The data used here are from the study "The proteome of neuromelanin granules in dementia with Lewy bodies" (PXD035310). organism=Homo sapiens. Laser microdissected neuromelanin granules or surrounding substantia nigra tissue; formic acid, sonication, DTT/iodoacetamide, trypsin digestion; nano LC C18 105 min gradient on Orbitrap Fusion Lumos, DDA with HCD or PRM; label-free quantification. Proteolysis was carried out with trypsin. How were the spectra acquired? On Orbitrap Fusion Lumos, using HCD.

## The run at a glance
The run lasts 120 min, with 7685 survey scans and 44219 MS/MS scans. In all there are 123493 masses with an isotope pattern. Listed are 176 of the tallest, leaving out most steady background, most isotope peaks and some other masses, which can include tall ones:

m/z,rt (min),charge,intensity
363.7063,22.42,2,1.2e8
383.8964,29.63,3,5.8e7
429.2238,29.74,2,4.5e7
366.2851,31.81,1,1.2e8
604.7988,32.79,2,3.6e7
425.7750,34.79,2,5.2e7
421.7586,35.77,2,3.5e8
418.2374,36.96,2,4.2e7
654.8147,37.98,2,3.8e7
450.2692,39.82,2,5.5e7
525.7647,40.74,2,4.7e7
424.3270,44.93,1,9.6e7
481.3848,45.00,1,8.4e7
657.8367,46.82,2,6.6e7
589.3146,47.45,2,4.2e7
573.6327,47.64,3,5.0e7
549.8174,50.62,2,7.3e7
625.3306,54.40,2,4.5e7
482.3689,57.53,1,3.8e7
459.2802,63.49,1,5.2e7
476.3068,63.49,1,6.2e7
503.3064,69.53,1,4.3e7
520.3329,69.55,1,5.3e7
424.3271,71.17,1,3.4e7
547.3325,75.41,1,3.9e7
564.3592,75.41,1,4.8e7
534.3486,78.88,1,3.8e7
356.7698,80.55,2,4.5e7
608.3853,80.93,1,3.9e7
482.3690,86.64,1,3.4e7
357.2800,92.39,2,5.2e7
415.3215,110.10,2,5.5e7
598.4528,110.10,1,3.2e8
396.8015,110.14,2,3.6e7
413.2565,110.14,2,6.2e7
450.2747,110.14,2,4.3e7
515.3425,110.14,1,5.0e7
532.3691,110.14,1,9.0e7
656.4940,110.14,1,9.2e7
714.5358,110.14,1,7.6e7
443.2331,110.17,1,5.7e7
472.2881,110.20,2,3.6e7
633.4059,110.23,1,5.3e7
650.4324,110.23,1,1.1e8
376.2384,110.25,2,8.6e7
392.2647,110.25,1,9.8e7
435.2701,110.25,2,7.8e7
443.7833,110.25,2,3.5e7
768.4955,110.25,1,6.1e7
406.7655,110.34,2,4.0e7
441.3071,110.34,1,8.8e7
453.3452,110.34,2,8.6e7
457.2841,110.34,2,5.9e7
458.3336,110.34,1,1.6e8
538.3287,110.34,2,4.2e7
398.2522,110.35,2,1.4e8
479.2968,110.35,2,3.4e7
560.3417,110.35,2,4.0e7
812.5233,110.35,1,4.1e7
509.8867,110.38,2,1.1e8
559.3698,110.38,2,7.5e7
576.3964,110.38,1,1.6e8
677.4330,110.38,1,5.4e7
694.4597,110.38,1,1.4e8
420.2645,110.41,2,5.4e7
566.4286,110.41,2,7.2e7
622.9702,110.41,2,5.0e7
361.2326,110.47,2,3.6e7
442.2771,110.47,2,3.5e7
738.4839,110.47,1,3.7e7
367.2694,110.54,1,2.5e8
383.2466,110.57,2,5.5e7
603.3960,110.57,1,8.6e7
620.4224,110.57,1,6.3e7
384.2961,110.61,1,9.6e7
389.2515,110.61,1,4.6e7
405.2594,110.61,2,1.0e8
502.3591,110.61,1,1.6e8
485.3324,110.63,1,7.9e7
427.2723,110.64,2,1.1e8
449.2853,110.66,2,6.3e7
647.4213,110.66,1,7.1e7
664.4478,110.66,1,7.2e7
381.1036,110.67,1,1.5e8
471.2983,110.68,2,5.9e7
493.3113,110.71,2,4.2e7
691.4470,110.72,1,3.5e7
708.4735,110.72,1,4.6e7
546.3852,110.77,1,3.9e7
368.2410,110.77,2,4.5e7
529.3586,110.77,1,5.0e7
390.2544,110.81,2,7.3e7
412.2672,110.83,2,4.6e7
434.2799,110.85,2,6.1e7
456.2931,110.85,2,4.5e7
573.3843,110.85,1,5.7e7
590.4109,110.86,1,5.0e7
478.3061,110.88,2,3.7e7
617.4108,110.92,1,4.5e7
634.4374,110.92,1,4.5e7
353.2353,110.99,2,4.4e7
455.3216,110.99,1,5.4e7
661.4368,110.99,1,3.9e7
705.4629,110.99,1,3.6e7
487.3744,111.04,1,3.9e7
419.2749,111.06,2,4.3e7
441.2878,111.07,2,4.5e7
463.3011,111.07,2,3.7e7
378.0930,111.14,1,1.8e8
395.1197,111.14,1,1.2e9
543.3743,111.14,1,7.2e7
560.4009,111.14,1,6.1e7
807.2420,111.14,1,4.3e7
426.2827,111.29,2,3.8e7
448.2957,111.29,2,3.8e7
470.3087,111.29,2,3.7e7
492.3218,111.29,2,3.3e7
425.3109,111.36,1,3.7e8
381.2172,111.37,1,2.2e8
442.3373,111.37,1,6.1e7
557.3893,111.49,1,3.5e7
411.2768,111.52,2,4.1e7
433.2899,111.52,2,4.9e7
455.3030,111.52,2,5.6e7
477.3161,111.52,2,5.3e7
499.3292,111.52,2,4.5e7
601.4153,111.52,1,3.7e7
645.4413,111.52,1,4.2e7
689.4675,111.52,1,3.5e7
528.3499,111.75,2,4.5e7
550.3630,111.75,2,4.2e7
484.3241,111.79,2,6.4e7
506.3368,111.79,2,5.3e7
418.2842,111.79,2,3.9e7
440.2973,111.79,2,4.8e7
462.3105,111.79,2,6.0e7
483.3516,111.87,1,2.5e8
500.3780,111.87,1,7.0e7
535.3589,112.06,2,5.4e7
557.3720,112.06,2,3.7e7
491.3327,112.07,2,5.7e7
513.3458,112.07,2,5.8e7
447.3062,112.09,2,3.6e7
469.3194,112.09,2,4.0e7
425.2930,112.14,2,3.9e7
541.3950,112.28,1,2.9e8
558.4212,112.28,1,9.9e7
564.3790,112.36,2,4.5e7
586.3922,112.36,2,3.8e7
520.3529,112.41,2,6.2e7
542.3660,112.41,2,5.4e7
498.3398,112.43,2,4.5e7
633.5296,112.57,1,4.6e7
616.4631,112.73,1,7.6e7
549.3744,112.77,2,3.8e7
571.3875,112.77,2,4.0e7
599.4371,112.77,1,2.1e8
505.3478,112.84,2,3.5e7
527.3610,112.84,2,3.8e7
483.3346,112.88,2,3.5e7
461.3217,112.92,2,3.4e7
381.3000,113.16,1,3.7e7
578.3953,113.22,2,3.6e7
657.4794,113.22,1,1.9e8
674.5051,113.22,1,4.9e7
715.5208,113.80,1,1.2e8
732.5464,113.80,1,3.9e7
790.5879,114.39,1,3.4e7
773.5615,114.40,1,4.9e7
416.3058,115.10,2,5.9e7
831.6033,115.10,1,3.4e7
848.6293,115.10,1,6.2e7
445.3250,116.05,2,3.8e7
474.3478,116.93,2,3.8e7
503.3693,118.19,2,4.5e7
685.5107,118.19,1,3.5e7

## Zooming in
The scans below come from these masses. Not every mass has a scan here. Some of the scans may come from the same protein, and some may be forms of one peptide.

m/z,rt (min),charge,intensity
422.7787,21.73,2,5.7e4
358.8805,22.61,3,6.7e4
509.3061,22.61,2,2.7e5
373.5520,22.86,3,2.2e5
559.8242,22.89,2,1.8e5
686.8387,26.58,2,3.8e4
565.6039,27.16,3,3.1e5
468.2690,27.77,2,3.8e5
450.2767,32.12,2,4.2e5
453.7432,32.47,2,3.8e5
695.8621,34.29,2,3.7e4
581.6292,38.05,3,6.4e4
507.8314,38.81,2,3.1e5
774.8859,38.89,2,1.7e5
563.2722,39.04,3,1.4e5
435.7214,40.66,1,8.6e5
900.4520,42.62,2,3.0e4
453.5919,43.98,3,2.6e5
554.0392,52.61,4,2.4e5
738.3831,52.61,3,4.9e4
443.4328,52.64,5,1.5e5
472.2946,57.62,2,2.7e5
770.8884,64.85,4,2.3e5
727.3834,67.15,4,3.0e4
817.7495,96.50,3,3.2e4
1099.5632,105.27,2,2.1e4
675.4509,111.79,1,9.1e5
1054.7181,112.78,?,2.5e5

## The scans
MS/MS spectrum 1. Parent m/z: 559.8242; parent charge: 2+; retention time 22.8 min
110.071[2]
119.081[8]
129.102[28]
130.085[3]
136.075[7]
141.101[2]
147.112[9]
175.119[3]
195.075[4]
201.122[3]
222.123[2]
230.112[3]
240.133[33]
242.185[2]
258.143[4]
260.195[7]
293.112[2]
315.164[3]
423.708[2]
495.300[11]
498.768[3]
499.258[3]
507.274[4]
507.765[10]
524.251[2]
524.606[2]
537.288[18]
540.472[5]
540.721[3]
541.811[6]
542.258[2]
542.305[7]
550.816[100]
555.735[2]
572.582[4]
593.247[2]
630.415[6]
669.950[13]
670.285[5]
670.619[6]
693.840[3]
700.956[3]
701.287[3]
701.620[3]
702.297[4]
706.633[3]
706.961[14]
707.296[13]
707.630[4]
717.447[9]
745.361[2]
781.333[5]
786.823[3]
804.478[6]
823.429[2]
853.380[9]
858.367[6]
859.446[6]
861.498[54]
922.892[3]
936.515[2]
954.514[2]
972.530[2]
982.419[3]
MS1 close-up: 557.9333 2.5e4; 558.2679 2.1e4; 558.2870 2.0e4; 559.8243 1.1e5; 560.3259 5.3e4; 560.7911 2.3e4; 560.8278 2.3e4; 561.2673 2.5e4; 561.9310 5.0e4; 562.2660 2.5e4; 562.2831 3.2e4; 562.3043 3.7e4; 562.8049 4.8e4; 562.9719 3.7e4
Putative peptide: EKGSSASLVLK (0.99)
Protein: Solute carrier family 25 member 3 (SLC25A3, Q00325)
Annotated peaks: {"y1-H2O": 129.102, "y1-NH3": 130.085, "y1": 147.112, "internal SL": 201.122, "b2-H2O": 240.133, "y2-H2O": 242.185, "b2": 258.143, "y2": 260.195, "b3": 315.164, "y10++": 495.300, "b6-H2O": 542.258, "parent-H2O++": 550.816, "y6": 630.415, "y7": 717.447, "y8": 804.478, "b9": 859.446, "y9": 861.498, "b10-H2O": 954.514, "b10": 972.530}

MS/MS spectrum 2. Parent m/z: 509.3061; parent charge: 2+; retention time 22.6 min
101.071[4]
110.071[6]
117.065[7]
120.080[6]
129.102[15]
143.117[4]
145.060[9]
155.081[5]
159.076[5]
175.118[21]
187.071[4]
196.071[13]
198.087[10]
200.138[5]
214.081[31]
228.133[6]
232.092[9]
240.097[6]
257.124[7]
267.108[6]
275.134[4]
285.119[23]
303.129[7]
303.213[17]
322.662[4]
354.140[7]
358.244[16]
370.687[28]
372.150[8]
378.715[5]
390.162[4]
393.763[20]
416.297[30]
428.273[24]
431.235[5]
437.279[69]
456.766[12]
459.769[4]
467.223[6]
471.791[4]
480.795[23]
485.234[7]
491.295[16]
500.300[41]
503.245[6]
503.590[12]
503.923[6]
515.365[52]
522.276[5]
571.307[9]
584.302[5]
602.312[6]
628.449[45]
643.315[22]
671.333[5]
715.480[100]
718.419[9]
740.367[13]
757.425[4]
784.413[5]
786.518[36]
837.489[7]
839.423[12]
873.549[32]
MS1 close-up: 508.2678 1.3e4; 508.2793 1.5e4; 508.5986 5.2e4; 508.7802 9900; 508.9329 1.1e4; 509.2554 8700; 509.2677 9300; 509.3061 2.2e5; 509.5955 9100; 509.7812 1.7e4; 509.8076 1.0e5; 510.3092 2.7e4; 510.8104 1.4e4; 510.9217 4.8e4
Putative peptide: GSSASLVLKR (0.99)
Protein: Solute carrier family 25 member 3 (SLC25A3, Q00325)
Annotated peaks: {"a2": 117.065, "b2": 145.060, "internal SA": 159.076, "y1": 175.118, "b3-H2O": 214.081, "b3": 232.092, "a4": 275.134, "b4-H2O": 285.119, "b4": 303.129, "y2": 303.213, "y6++": 358.244, "b5-H2O": 372.150, "b5": 390.162, "y7++": 393.763, "y3": 416.297, "y8-H2O++": 428.273, "y8++": 437.279, "y9-H2O++": 471.791, "y9++": 480.795, "b6-H2O": 485.234, "parent-H2O++": 500.300, "b6": 503.245, "y4": 515.365, "b7-H2O": 584.302, "b7": 602.312, "y5": 628.449, "y6": 715.480, "y7": 786.518, "y8": 873.549}

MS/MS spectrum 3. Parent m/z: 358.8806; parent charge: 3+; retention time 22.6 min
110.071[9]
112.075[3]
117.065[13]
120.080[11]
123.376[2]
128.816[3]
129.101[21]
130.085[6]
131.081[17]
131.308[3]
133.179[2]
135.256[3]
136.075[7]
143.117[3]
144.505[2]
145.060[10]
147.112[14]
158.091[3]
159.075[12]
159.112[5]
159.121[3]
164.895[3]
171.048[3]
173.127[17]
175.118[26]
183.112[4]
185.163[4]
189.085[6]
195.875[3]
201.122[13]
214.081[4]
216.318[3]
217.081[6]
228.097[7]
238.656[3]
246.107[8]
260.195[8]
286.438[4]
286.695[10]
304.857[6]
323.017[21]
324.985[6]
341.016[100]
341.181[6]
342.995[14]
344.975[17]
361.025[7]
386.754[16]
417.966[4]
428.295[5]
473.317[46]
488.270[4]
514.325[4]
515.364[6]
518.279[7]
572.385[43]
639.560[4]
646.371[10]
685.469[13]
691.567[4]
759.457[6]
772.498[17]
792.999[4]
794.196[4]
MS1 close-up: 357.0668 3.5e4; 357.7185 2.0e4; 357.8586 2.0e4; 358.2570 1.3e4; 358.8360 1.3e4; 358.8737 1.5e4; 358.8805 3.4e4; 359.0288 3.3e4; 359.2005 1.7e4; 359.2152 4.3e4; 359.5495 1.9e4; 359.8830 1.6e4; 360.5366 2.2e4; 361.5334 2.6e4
Compared with scan 2, this peptide measures about 57.02 Da heavier. Shared peaks include that scan's b2 and y1. Moved by the same mass, divided by the ion's charge: scan 2's y3 to 473.317, y4 to 572.385, y5 to 685.469, y6 to 772.498, y6++ to 386.754.
Putative peptide: GSSASLVLK(cam)R (0.75)
Protein: Solute carrier family 25 member 3 (SLC25A3, Q00325), if the peptide is right
Annotated peaks: {"a2": 117.065, "b2": 145.060, "y1-NH3": 158.091, "y1": 175.118, "b3-H2O": 214.081, "internal SSA-H2O": 228.097, "internal SSA": 246.107, "y4++": 286.695, "y6++": 386.754, "y3": 473.317, "y4": 572.385, "y5": 685.469, "y6": 772.498}

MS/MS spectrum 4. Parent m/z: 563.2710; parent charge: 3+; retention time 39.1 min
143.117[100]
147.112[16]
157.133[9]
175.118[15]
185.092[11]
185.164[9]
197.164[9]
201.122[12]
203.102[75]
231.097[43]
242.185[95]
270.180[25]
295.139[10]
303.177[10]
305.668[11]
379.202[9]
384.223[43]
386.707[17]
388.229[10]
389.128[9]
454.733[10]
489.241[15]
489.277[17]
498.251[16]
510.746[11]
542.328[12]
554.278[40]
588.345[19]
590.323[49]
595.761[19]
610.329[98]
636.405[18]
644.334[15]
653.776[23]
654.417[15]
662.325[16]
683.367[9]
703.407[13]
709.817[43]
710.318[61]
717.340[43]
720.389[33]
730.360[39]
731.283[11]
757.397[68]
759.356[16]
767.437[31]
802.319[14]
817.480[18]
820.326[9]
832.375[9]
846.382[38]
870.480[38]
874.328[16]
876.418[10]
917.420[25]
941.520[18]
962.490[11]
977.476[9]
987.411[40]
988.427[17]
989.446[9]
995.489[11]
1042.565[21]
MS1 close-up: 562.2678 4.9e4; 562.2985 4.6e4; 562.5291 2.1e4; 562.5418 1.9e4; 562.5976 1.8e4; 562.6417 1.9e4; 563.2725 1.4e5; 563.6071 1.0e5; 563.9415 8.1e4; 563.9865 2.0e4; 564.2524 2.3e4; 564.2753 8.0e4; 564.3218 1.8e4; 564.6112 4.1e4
Putative peptide: (cam)-IVLDSDAAEYGGHQR (0.85)
Protein: 1,4-alpha-glucan-branching enzyme (GBE1, Q04446)
Annotated peaks: {"a1": 143.117, "y1": 175.118, "a2": 242.185, "b2": 270.180, "y2": 303.177, "internal DSDA": 389.128, "y5": 554.278, "y11++": 595.761, "y13++": 709.817, "y13++ isotope": 710.318, "y6": 717.340, "y14++": 759.356, "y7": 846.382, "y8": 917.420}

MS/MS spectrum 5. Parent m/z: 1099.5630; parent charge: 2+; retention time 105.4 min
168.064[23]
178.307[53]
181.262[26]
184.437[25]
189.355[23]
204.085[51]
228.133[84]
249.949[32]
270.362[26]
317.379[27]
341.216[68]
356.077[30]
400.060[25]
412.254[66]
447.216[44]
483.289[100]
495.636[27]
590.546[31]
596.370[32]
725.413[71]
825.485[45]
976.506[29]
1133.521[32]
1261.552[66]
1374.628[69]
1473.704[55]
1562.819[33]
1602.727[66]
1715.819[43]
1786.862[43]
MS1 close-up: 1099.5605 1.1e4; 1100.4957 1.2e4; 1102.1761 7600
Putative peptide: (cam)-VAIAALEVLEEENLAENADK (0.35)
Protein: Ornithine aminotransferase, mitochondrial (OAT, P04181), if the peptide is right
Annotated peaks: {"b2": 228.133, "b3": 341.216, "b4": 412.254, "y4": 447.216, "b5": 483.289, "b6": 596.370, "b7": 725.413, "y11": 1261.552, "y12": 1374.628, "y13": 1473.704, "y14": 1602.727, "y15": 1715.819, "y16": 1786.862}

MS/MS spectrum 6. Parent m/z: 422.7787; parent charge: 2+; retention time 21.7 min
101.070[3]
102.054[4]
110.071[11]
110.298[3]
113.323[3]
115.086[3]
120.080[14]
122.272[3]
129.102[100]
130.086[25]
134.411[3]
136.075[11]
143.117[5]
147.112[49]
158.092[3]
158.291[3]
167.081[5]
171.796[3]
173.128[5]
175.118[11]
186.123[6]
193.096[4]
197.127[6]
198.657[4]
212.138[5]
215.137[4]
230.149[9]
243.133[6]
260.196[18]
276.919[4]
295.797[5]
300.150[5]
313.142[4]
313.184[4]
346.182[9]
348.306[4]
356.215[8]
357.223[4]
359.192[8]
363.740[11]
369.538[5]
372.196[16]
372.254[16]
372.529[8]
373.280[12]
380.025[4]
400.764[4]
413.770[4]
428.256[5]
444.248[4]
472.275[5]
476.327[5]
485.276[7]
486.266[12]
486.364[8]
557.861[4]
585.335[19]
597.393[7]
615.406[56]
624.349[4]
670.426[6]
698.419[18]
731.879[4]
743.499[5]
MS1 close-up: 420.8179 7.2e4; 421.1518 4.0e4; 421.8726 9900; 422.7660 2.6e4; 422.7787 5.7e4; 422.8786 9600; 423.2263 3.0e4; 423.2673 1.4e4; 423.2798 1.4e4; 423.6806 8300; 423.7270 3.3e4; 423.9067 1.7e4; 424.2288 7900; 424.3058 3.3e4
Putative peptide: TKEILLK (0.98)
Protein: NADH dehydrogenase [ubiquinone] flavoprotein 1, mitochondrial (NDUFV1, P49821) (or a close relative)
Annotated peaks: {"E immonium": 102.054, "y1-H2O": 129.102, "y1-NH3": 130.086, "y1": 147.112, "b2-H2O": 212.138, "b2": 230.149, "y2": 260.196, "internal EIL": 356.215, "b3": 359.192, "y6-NH3++": 363.740, "y6++": 372.254, "y3": 373.280, "parent-H2O++": 413.770, "b4": 472.275, "y4": 486.364, "y5-H2O": 597.393, "y5": 615.406, "y6": 743.499}

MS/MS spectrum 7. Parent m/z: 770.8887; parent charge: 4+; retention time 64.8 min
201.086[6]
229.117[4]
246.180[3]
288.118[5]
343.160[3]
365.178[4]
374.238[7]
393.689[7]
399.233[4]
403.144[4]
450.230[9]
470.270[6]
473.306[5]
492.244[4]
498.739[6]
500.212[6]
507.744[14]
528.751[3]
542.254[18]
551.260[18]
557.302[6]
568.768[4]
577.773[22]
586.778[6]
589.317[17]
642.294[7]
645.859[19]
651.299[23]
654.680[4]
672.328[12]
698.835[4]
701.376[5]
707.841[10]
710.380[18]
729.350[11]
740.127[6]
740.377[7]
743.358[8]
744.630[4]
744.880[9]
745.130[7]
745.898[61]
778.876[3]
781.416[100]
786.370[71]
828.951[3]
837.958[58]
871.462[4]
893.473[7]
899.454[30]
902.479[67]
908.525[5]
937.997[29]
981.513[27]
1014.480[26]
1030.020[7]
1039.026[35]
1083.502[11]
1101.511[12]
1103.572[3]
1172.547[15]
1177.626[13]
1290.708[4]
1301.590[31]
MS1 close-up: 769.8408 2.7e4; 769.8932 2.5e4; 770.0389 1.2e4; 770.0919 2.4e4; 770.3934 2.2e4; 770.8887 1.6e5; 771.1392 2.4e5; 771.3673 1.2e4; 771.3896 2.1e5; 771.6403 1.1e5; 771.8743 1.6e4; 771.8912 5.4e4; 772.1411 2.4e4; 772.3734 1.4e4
Putative peptide: no reliable match

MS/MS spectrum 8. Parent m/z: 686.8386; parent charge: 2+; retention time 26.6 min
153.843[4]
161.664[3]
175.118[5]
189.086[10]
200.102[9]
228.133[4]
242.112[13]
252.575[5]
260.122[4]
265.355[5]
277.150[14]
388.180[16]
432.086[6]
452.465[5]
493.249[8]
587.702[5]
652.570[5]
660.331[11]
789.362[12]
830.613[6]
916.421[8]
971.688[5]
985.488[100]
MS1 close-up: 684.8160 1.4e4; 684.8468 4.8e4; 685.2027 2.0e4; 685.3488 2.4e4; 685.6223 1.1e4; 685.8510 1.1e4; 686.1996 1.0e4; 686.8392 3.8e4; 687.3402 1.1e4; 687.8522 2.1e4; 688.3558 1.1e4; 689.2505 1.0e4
Putative peptide: TSAQPVEGAVEER (0.99)
Protein: Regulating synaptic membrane exocytosis protein 1 (RIMS1, Q86UR5)
Annotated peaks: {"y1": 175.118, "b2": 189.086, "internal AQ": 200.102, "internal GAV": 228.133, "b3-H2O": 242.112, "b3": 260.122, "b4": 388.180, "y9++": 493.249, "y6": 660.331, "y7": 789.362, "y9": 985.488}

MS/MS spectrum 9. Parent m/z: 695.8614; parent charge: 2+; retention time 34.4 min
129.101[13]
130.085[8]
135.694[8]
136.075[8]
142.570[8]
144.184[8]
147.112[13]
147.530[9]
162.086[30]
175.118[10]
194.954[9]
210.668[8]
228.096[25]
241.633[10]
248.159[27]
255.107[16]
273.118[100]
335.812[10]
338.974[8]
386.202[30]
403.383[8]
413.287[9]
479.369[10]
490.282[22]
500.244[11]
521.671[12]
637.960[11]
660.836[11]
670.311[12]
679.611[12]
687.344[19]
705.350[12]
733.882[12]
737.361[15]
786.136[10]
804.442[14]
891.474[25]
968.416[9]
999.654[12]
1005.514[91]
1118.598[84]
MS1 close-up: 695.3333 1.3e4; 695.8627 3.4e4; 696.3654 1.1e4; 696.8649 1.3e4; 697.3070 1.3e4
Putative peptide: (cam)-SQLNSQSVEITK (0.70)
Protein: General vesicular transport factor p115 (USO1, O60763), if the peptide is right
Annotated peaks: {"y1-H2O": 129.101, "y1-NH3": 130.085, "y1": 147.112, "y2": 248.159, "b2-H2O": 255.107, "b2": 273.118, "b3": 386.202, "y4": 490.282, "b4": 500.244, "parent-NH3++": 687.344, "y7": 804.442, "y8": 891.474, "y9": 1005.514, "y10": 1118.598}

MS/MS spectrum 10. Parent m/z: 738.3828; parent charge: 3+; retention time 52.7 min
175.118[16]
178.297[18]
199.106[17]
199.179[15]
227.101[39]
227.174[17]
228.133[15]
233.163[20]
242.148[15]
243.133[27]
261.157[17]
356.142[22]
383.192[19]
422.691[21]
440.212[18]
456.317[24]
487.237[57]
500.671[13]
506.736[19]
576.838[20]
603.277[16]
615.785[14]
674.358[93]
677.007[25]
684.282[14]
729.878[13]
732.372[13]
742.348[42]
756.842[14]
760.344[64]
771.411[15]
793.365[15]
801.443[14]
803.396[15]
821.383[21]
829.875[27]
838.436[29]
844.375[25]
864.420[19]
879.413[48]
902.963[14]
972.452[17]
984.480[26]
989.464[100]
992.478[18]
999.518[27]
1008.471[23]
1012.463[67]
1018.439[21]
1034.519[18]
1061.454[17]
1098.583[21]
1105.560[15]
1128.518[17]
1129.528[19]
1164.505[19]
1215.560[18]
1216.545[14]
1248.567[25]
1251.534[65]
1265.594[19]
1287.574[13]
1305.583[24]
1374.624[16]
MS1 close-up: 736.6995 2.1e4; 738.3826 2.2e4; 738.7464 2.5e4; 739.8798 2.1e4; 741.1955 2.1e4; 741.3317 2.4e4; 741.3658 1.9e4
Putative peptide: AISHEHSPSDLEAHFVPLVK (0.90)
Protein: Serine/threonine-protein phosphatase 2A 65 kDa regulatory subunit A alpha isoform (PPP2R1A, P30153)
Annotated peaks: {"y4": 456.317, "y10++": 576.838, "y18+++": 677.007, "parent-H2O+++": 732.372, "b15++": 829.875, "y15++": 838.436, "b16++": 879.413, "y16++": 902.963, "b18++": 984.480, "b10": 1061.454, "b13": 1374.624}

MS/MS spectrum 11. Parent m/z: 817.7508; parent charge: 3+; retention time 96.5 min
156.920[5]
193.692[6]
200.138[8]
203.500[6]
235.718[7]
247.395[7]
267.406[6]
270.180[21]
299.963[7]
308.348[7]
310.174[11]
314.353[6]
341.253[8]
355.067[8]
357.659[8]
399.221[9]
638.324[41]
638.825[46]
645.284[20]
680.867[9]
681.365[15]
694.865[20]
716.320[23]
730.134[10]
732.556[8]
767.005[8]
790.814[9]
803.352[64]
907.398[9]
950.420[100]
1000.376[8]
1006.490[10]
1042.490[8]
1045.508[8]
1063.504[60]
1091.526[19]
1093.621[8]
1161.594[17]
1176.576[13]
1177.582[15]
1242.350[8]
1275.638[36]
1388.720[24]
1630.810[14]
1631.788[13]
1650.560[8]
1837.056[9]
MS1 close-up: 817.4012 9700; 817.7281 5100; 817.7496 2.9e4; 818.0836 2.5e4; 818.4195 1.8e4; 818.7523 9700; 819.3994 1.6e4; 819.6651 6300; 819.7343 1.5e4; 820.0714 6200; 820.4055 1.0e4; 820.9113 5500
Putative peptide: VGLVEWHPTAANILFSAGYDYK (0.90)
Protein: Coronin-2A (CORO2A, Q92828)
Annotated peaks: {"b3": 270.180, "y2": 310.174, "internal GLVE": 399.221, "b12++": 638.324, "b12++ isotope": 638.825, "y5": 645.284, "b13++": 694.865, "y6": 716.320, "y7": 803.352, "y8": 950.420, "y9": 1063.504, "y19++": 1091.526, "b11": 1161.594, "y10": 1176.576, "y10 isotope": 1177.582, "b12": 1275.638, "b13": 1388.720, "y15": 1630.810}

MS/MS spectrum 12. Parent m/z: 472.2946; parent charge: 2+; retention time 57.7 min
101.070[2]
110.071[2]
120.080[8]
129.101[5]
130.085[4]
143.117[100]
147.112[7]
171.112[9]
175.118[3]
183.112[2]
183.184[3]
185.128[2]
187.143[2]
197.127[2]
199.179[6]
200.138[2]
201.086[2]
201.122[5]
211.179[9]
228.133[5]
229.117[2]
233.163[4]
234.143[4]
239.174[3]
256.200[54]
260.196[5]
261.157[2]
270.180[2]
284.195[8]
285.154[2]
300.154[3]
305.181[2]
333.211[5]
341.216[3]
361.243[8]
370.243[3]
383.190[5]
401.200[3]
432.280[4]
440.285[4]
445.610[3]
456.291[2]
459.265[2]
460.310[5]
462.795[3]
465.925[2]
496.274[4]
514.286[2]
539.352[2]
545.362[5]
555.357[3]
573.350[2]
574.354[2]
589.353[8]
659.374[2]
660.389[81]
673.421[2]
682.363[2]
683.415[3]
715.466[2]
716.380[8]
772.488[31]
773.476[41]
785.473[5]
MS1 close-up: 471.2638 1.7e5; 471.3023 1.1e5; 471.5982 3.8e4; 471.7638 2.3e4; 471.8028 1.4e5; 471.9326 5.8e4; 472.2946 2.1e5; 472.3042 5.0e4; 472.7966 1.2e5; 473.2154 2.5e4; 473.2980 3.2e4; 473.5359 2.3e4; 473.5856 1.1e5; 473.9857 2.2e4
Putative peptide: (cam)-LLAEVTLK (0.85)
Protein: Phenylalanine--tRNA ligase alpha subunit (FARSA, Q9Y285)
Annotated peaks: {"y1-H2O": 129.101, "y1-NH3": 130.085, "a1": 143.117, "y1": 147.112, "b1": 171.112, "internal VT-H2O": 183.112, "internal LA": 185.128, "internal AE": 201.086, "internal VT": 201.122, "internal EV": 229.117, "a2": 256.200, "y2": 260.196, "b2": 284.195, "internal AEV": 300.154, "y3": 361.243, "internal AEVT": 401.200, "y4": 460.310, "y5": 589.353, "y6": 660.389, "y7": 773.476}

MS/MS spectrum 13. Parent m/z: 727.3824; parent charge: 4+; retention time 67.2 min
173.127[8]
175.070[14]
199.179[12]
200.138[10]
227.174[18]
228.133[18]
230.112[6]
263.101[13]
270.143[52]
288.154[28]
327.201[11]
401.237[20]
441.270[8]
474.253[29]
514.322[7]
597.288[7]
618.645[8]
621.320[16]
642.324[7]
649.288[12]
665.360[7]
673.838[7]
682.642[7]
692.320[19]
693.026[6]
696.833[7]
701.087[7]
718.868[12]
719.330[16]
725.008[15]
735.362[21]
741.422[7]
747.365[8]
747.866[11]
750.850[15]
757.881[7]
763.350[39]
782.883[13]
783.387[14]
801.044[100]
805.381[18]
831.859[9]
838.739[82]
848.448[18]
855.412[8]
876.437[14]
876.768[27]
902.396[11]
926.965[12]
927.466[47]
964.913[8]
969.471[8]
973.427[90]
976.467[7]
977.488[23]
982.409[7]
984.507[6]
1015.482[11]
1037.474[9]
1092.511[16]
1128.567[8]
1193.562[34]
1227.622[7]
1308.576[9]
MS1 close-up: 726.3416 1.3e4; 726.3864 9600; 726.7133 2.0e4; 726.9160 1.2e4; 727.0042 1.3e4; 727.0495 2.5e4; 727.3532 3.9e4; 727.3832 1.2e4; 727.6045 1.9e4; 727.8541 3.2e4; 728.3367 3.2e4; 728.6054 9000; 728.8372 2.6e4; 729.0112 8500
Putative peptide: none found
Some peaks fit a peptide that may have been co-isolated: FDTDELNFPTEK (2+, m/z 728.34): b2 263.101, y4 474.253, y5 621.320, y6 735.362, y7 848.448, y8 977.488, b8 982.409, y10 1193.562

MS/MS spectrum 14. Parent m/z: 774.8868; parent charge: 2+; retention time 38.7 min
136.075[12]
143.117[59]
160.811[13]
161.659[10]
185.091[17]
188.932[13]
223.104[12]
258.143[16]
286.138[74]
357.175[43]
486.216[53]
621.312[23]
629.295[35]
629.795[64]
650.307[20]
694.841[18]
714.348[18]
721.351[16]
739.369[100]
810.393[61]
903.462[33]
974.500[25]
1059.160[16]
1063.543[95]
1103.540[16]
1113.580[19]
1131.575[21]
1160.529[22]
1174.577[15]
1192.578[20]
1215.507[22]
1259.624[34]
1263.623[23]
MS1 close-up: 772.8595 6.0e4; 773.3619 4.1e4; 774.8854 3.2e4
Putative peptide: (cam)-LDAEPRPPPTQEAA (0.75)
Protein: Phenylalanine--tRNA ligase alpha subunit (FARSA, Q9Y285), if the peptide is right
Annotated peaks: {"a1": 143.117, "a2": 258.143, "b2": 286.138, "b3": 357.175, "b4": 486.216, "b11-H2O++": 621.312, "internal PPPTQE": 650.307, "b12++": 694.841, "b6-H2O": 721.351, "b6": 739.369, "y8": 810.393, "y10": 1063.543, "b10": 1131.575, "y11-H2O": 1174.577, "y11": 1192.578, "b11": 1259.624, "y12": 1263.623}

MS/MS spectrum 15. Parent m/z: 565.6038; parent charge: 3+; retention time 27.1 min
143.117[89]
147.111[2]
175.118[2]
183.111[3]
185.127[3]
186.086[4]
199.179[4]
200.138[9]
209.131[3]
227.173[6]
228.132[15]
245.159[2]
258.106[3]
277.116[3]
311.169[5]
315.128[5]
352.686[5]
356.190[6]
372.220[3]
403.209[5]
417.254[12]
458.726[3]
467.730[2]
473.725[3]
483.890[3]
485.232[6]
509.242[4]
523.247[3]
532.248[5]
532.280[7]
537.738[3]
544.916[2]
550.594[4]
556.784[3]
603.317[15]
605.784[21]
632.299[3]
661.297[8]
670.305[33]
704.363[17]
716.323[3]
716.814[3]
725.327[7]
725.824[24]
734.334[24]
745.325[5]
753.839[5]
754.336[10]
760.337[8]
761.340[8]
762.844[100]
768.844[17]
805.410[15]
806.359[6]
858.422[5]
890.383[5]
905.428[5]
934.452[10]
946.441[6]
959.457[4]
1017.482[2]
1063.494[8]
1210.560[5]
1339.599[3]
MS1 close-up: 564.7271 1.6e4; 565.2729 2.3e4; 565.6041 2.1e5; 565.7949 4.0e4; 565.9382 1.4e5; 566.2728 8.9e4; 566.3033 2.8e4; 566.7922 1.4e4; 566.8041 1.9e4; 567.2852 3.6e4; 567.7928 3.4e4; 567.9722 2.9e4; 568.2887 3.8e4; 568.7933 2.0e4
Putative peptide: (cam)-LGQEFEETTADNRK (0.85)
Protein: Myelin P2 protein (PMP2, P02689)
Annotated peaks: {"a1": 143.117, "y1": 147.111, "internal GQ": 186.086, "a2": 200.138, "y3++": 209.131, "b2": 228.132, "internal QE": 258.106, "internal EF": 277.116, "internal GQE": 315.128, "y6++": 352.686, "b3": 356.190, "y7++": 403.209, "y3": 417.254, "y8-H2O++": 458.726, "y8++": 467.730, "b4": 485.232, "y9-H2O++": 523.247, "y9++": 532.248, "y4": 532.280, "y5": 603.317, "y10++": 605.784, "b5": 632.299, "y11-H2O++": 661.297, "y11++": 670.305, "y6": 704.363, "y12-H2O++": 725.327, "y12-NH3++": 725.824, "y12++": 734.334, "y13-H2O++": 753.839, "y13-NH3++": 754.336, "b6": 761.340, "y13++": 762.844, "y7": 805.410, "b7": 890.383, "y8": 934.452, "y9": 1063.494, "y10": 1210.560, "y11": 1339.599}

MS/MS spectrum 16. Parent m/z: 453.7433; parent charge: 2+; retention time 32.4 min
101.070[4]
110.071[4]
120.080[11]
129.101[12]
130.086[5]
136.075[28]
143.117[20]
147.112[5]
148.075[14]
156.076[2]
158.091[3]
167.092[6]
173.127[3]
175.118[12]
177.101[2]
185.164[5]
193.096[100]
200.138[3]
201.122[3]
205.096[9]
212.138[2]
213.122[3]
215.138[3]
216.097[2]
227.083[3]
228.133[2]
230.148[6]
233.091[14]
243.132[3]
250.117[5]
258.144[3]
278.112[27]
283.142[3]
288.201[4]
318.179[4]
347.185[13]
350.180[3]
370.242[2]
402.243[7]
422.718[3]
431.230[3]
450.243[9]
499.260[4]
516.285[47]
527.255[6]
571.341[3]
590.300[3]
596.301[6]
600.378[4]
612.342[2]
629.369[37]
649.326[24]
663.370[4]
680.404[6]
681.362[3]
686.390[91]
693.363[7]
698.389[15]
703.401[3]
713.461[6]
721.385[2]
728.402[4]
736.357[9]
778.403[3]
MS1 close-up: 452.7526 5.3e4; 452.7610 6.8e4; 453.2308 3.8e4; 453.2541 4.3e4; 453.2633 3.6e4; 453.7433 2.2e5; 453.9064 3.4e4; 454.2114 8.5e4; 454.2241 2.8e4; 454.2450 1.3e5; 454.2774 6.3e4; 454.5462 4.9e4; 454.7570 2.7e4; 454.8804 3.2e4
Putative peptide: (cam)-YGINNIR (0.85)
Protein: Phenylalanine--tRNA ligase alpha subunit (FARSA, Q9Y285)
Annotated peaks: {"Y immonium": 136.075, "y1-NH3": 158.091, "y1": 175.118, "a1": 193.096, "internal IN-CO": 200.138, "internal IN": 228.133, "a2": 250.117, "b2": 278.112, "y2": 288.201, "y3": 402.243, "y4-NH3": 499.260, "y4": 516.285, "y5-NH3": 612.342, "y5": 629.369, "y6": 686.390}

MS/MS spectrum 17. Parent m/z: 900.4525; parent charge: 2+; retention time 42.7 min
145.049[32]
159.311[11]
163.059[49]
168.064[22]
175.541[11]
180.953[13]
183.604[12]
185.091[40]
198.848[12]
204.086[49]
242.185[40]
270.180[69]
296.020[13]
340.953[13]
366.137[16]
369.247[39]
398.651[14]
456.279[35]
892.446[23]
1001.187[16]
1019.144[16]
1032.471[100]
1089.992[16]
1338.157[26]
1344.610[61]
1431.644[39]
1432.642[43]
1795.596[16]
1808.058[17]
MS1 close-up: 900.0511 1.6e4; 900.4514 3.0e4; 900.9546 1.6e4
Putative peptide: (cam)-VLVSPTNPPGATSSC(cam)QK (0.40)
Protein: General vesicular transport factor p115 (USO1, O60763), if the peptide is right
Annotated peaks: {"internal SP": 185.091, "a2": 242.185, "b2": 270.180, "b3": 369.247, "b4": 456.279, "y10": 1032.471, "y13": 1344.610, "y14": 1431.644, "y14 isotope": 1432.642}

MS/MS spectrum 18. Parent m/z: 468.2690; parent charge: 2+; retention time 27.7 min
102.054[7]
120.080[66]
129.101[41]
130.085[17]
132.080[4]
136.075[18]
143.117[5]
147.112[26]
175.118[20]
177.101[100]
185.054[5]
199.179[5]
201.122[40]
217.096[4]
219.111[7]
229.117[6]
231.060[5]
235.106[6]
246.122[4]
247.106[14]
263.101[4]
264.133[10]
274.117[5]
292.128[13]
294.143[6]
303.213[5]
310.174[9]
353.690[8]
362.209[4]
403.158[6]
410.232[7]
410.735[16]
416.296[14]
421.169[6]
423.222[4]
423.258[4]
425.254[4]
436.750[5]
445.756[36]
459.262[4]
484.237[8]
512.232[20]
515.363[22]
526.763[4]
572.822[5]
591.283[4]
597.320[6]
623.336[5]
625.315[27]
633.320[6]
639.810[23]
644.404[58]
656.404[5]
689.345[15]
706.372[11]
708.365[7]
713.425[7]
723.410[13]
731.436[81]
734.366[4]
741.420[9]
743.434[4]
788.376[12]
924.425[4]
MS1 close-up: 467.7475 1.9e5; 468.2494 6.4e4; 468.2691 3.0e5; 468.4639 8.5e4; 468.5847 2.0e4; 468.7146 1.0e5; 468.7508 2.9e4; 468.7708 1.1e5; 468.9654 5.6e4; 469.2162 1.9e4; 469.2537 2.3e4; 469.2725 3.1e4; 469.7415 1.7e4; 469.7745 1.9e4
Putative peptide: YQEVLRK (0.98)
Protein: Transmembrane and coiled-coil domain-containing protein 5B (TMCO5B, A8MYB1)
Annotated peaks: {"E immonium": 102.054, "y1-H2O": 129.101, "y1-NH3": 130.085, "Y immonium": 136.075, "y1": 147.112, "a2": 264.133, "b2-H2O": 274.117, "b2": 292.128, "y2": 303.213, "b3-H2O": 403.158, "y3": 416.296, "b3": 421.169, "parent-H2O++": 459.262, "y4": 515.363, "b5": 633.320, "y5": 644.404}

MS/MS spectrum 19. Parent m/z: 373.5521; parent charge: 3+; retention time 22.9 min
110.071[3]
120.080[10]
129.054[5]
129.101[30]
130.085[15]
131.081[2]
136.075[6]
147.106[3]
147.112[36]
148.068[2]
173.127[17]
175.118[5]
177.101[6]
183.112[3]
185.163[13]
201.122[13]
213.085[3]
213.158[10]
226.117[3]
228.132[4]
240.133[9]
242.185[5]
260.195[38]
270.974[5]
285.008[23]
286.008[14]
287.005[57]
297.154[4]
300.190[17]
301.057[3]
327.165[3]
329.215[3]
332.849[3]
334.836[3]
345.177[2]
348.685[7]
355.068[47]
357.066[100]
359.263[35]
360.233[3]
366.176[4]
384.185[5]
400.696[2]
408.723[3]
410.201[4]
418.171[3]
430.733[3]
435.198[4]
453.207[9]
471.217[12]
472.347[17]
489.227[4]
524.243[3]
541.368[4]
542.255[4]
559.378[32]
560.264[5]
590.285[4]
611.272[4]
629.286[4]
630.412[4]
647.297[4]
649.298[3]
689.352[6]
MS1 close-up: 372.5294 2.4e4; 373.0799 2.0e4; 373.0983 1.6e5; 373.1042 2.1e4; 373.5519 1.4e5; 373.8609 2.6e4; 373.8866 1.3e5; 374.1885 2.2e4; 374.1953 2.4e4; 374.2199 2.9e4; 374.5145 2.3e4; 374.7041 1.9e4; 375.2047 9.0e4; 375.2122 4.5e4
Same neutral mass as scan 1, at another charge and at about the same time. Recurring here: scan 1's y1, y2 and y6.
Putative peptide: EKGSSASLVLK (0.99)
Protein: Solute carrier family 25 member 3 (SLC25A3, Q00325)
Annotated peaks: {"y1-H2O": 129.101, "y1-NH3": 130.085, "y1": 147.112, "b2-H2O": 240.133, "y2-H2O": 242.185, "y2": 260.195, "b3-H2O": 297.154, "internal SLV": 300.190, "y3": 359.263, "b4-H2O": 384.185, "b5-H2O": 471.217, "y4": 472.347, "b5": 489.227, "y5-H2O": 541.368, "b6-H2O": 542.255, "y5": 559.378, "b6": 560.264, "b7-H2O": 629.286, "y6": 630.412, "b7": 647.297}

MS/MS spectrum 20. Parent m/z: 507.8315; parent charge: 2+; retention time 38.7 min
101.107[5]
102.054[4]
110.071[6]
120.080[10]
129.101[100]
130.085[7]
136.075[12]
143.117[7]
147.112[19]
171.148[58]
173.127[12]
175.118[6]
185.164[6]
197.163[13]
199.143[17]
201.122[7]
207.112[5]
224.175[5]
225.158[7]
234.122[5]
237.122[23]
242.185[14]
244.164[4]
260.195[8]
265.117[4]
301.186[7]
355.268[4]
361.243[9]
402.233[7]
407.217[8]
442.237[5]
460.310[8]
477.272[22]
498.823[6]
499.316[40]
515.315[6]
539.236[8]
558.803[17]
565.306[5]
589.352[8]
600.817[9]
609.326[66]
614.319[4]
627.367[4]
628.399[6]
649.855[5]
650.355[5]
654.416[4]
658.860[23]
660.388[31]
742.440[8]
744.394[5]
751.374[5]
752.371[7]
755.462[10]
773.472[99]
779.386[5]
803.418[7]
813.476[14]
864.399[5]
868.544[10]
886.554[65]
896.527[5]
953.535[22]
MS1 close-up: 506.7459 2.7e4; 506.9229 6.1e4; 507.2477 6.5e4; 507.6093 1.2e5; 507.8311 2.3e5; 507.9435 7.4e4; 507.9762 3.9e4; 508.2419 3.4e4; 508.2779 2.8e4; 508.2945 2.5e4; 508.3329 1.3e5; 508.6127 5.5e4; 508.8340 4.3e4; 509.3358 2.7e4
Against scan 12, the neutral mass is about 71.07 Da heavier. Recurring here: scan 12's y1, y2, y3, y4, y5, y6 and y7. Shifted by that mass: that scan's b1 to 242.185 (b2 here), b2 to 355.268 (b3 here).
Putative peptide: KLLAEVTLK (0.99)
Protein: Phenylalanine--tRNA ligase alpha subunit (FARSA, Q9Y285)
Annotated peaks: {"a1": 101.107, "E immonium": 102.054, "y1-H2O": 129.101, "y1-NH3": 130.085, "y1": 147.112, "b2-H2O": 224.175, "b2-NH3": 225.158, "b2": 242.185, "y2": 260.195, "b3": 355.268, "y3": 361.243, "y4": 460.310, "parent-H2O++": 498.823, "parent-NH3++": 499.316, "y5": 589.352, "b6": 654.416, "y6": 660.388, "b7": 755.462, "y7": 773.472, "b8": 868.544, "y8": 886.554}

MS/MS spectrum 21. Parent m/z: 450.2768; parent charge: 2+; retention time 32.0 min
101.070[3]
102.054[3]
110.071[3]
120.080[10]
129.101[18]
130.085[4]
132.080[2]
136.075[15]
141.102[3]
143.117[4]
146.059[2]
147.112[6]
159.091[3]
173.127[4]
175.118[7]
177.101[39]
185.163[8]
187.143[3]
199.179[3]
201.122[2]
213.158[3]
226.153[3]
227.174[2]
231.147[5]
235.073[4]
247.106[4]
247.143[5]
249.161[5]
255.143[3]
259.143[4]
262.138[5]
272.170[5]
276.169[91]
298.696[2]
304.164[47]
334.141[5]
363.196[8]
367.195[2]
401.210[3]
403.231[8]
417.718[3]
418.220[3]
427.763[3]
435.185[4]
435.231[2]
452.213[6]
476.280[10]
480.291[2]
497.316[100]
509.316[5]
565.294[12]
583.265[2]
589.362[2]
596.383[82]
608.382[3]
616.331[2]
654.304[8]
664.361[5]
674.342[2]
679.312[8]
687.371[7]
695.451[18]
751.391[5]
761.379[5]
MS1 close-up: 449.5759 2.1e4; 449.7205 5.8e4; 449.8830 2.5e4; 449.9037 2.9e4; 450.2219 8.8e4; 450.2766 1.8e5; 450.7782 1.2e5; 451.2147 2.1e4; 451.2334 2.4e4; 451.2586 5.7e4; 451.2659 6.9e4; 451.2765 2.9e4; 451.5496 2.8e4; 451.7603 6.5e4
Putative peptide: (cam)-FVVPKPR (0.80)
Protein: Solute carrier family 25 member 3 (SLC25A3, Q00325), if the peptide is right
Annotated peaks: {"F immonium": 120.080, "y1": 175.118, "a1": 177.101, "internal PK": 226.153, "y4++": 249.161, "y2-NH3": 255.143, "y2": 272.170, "a2": 276.169, "y5++": 298.696, "b2": 304.164, "b3": 403.231, "y4-NH3": 480.291, "y4": 497.316, "y5": 596.383, "y6": 695.451}

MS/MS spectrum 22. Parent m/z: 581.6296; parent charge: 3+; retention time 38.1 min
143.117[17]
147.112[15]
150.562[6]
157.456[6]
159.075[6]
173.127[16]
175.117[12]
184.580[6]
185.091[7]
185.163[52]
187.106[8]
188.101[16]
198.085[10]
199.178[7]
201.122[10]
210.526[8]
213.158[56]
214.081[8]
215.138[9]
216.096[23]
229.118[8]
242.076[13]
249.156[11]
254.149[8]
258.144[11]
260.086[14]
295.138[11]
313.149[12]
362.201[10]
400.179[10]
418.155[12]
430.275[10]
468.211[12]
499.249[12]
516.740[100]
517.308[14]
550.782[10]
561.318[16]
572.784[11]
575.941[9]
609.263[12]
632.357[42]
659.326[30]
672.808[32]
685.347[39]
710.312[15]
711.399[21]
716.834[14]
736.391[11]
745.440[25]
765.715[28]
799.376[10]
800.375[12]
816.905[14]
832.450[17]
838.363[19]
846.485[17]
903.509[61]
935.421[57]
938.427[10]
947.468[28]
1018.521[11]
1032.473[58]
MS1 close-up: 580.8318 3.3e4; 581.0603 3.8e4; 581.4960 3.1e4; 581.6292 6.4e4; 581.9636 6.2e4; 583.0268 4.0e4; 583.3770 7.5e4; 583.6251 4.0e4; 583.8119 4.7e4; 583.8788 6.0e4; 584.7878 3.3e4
Putative peptide: VLVSPTNPPGATSSC(cam)QK (0.99)
Protein: General vesicular transport factor p115 (USO1, O60763)
Annotated peaks: {"y1": 147.112, "a2": 185.163, "b2": 213.158, "y2-NH3": 258.144, "internal PTN-H2O": 295.138, "internal PTN": 313.149, "internal SPTN": 400.179, "y9++": 468.211, "y10++": 516.740, "y5": 609.263, "y13++": 672.808, "y6": 710.312, "b7": 711.399, "y8": 838.363, "y9": 935.421, "y10": 1032.473}

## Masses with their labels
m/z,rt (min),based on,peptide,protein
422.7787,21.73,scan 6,TKEILLK,NDUFV1 (or a close relative)
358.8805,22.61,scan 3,GSSASLVLK(cam)R (uncertain),"SLC25A3, if the peptide is right"
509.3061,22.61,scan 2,GSSASLVLKR,SLC25A3
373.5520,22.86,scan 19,EKGSSASLVLK,SLC25A3
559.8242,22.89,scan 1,EKGSSASLVLK,SLC25A3
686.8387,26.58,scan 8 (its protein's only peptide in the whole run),TSAQPVEGAVEER,RIMS1 (rests on one peptide)
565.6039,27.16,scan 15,(cam)-LGQEFEETTADNRK,PMP2
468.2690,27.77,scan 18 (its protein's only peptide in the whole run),YQEVLRK,TMCO5B (rests on one peptide)
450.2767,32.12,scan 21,(cam)-FVVPKPR (uncertain),"SLC25A3, if the peptide is right"
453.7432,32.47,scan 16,(cam)-YGINNIR,FARSA
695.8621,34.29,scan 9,(cam)-SQLNSQSVEITK (uncertain),"USO1, if the peptide is right"
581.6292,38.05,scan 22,VLVSPTNPPGATSSC(cam)QK,USO1
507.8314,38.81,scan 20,KLLAEVTLK,FARSA
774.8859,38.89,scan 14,(cam)-LDAEPRPPPTQEAA (uncertain),"FARSA, if the peptide is right"
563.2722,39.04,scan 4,(cam)-IVLDSDAAEYGGHQR,GBE1
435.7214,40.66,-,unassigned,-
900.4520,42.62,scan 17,(cam)-VLVSPTNPPGATSSC(cam)QK (only a guess),"USO1, if the peptide is right"
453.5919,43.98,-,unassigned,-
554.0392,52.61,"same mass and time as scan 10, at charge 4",AISHEHSPSDLEAHFVPLVK,PPP2R1A
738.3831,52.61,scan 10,AISHEHSPSDLEAHFVPLVK,PPP2R1A
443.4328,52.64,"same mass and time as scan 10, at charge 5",AISHEHSPSDLEAHFVPLVK,PPP2R1A
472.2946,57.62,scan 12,(cam)-LLAEVTLK,FARSA
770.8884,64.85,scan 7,unassigned,-
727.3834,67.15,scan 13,unassigned,-
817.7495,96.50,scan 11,VGLVEWHPTAANILFSAGYDYK,CORO2A
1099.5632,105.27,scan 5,(cam)-VAIAALEVLEEENLAENADK (only a guess),"OAT, if the peptide is right"
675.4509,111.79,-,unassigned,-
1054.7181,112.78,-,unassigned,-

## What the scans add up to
- Scans 1, 2 and 19: 2 peptides of Solute carrier family 25 member 3 (SLC25A3, Q00325). These scans cover residues 294-305 of its 362 residues. Scans 3 and 21 may belong here too.
- Scans 12, 16 and 20: 3 peptides of Phenylalanine--tRNA ligase alpha subunit (FARSA, Q9Y285). These scans cover residues 163-171 and 469-475 of its 508 residues. Scan 14 may belong here too.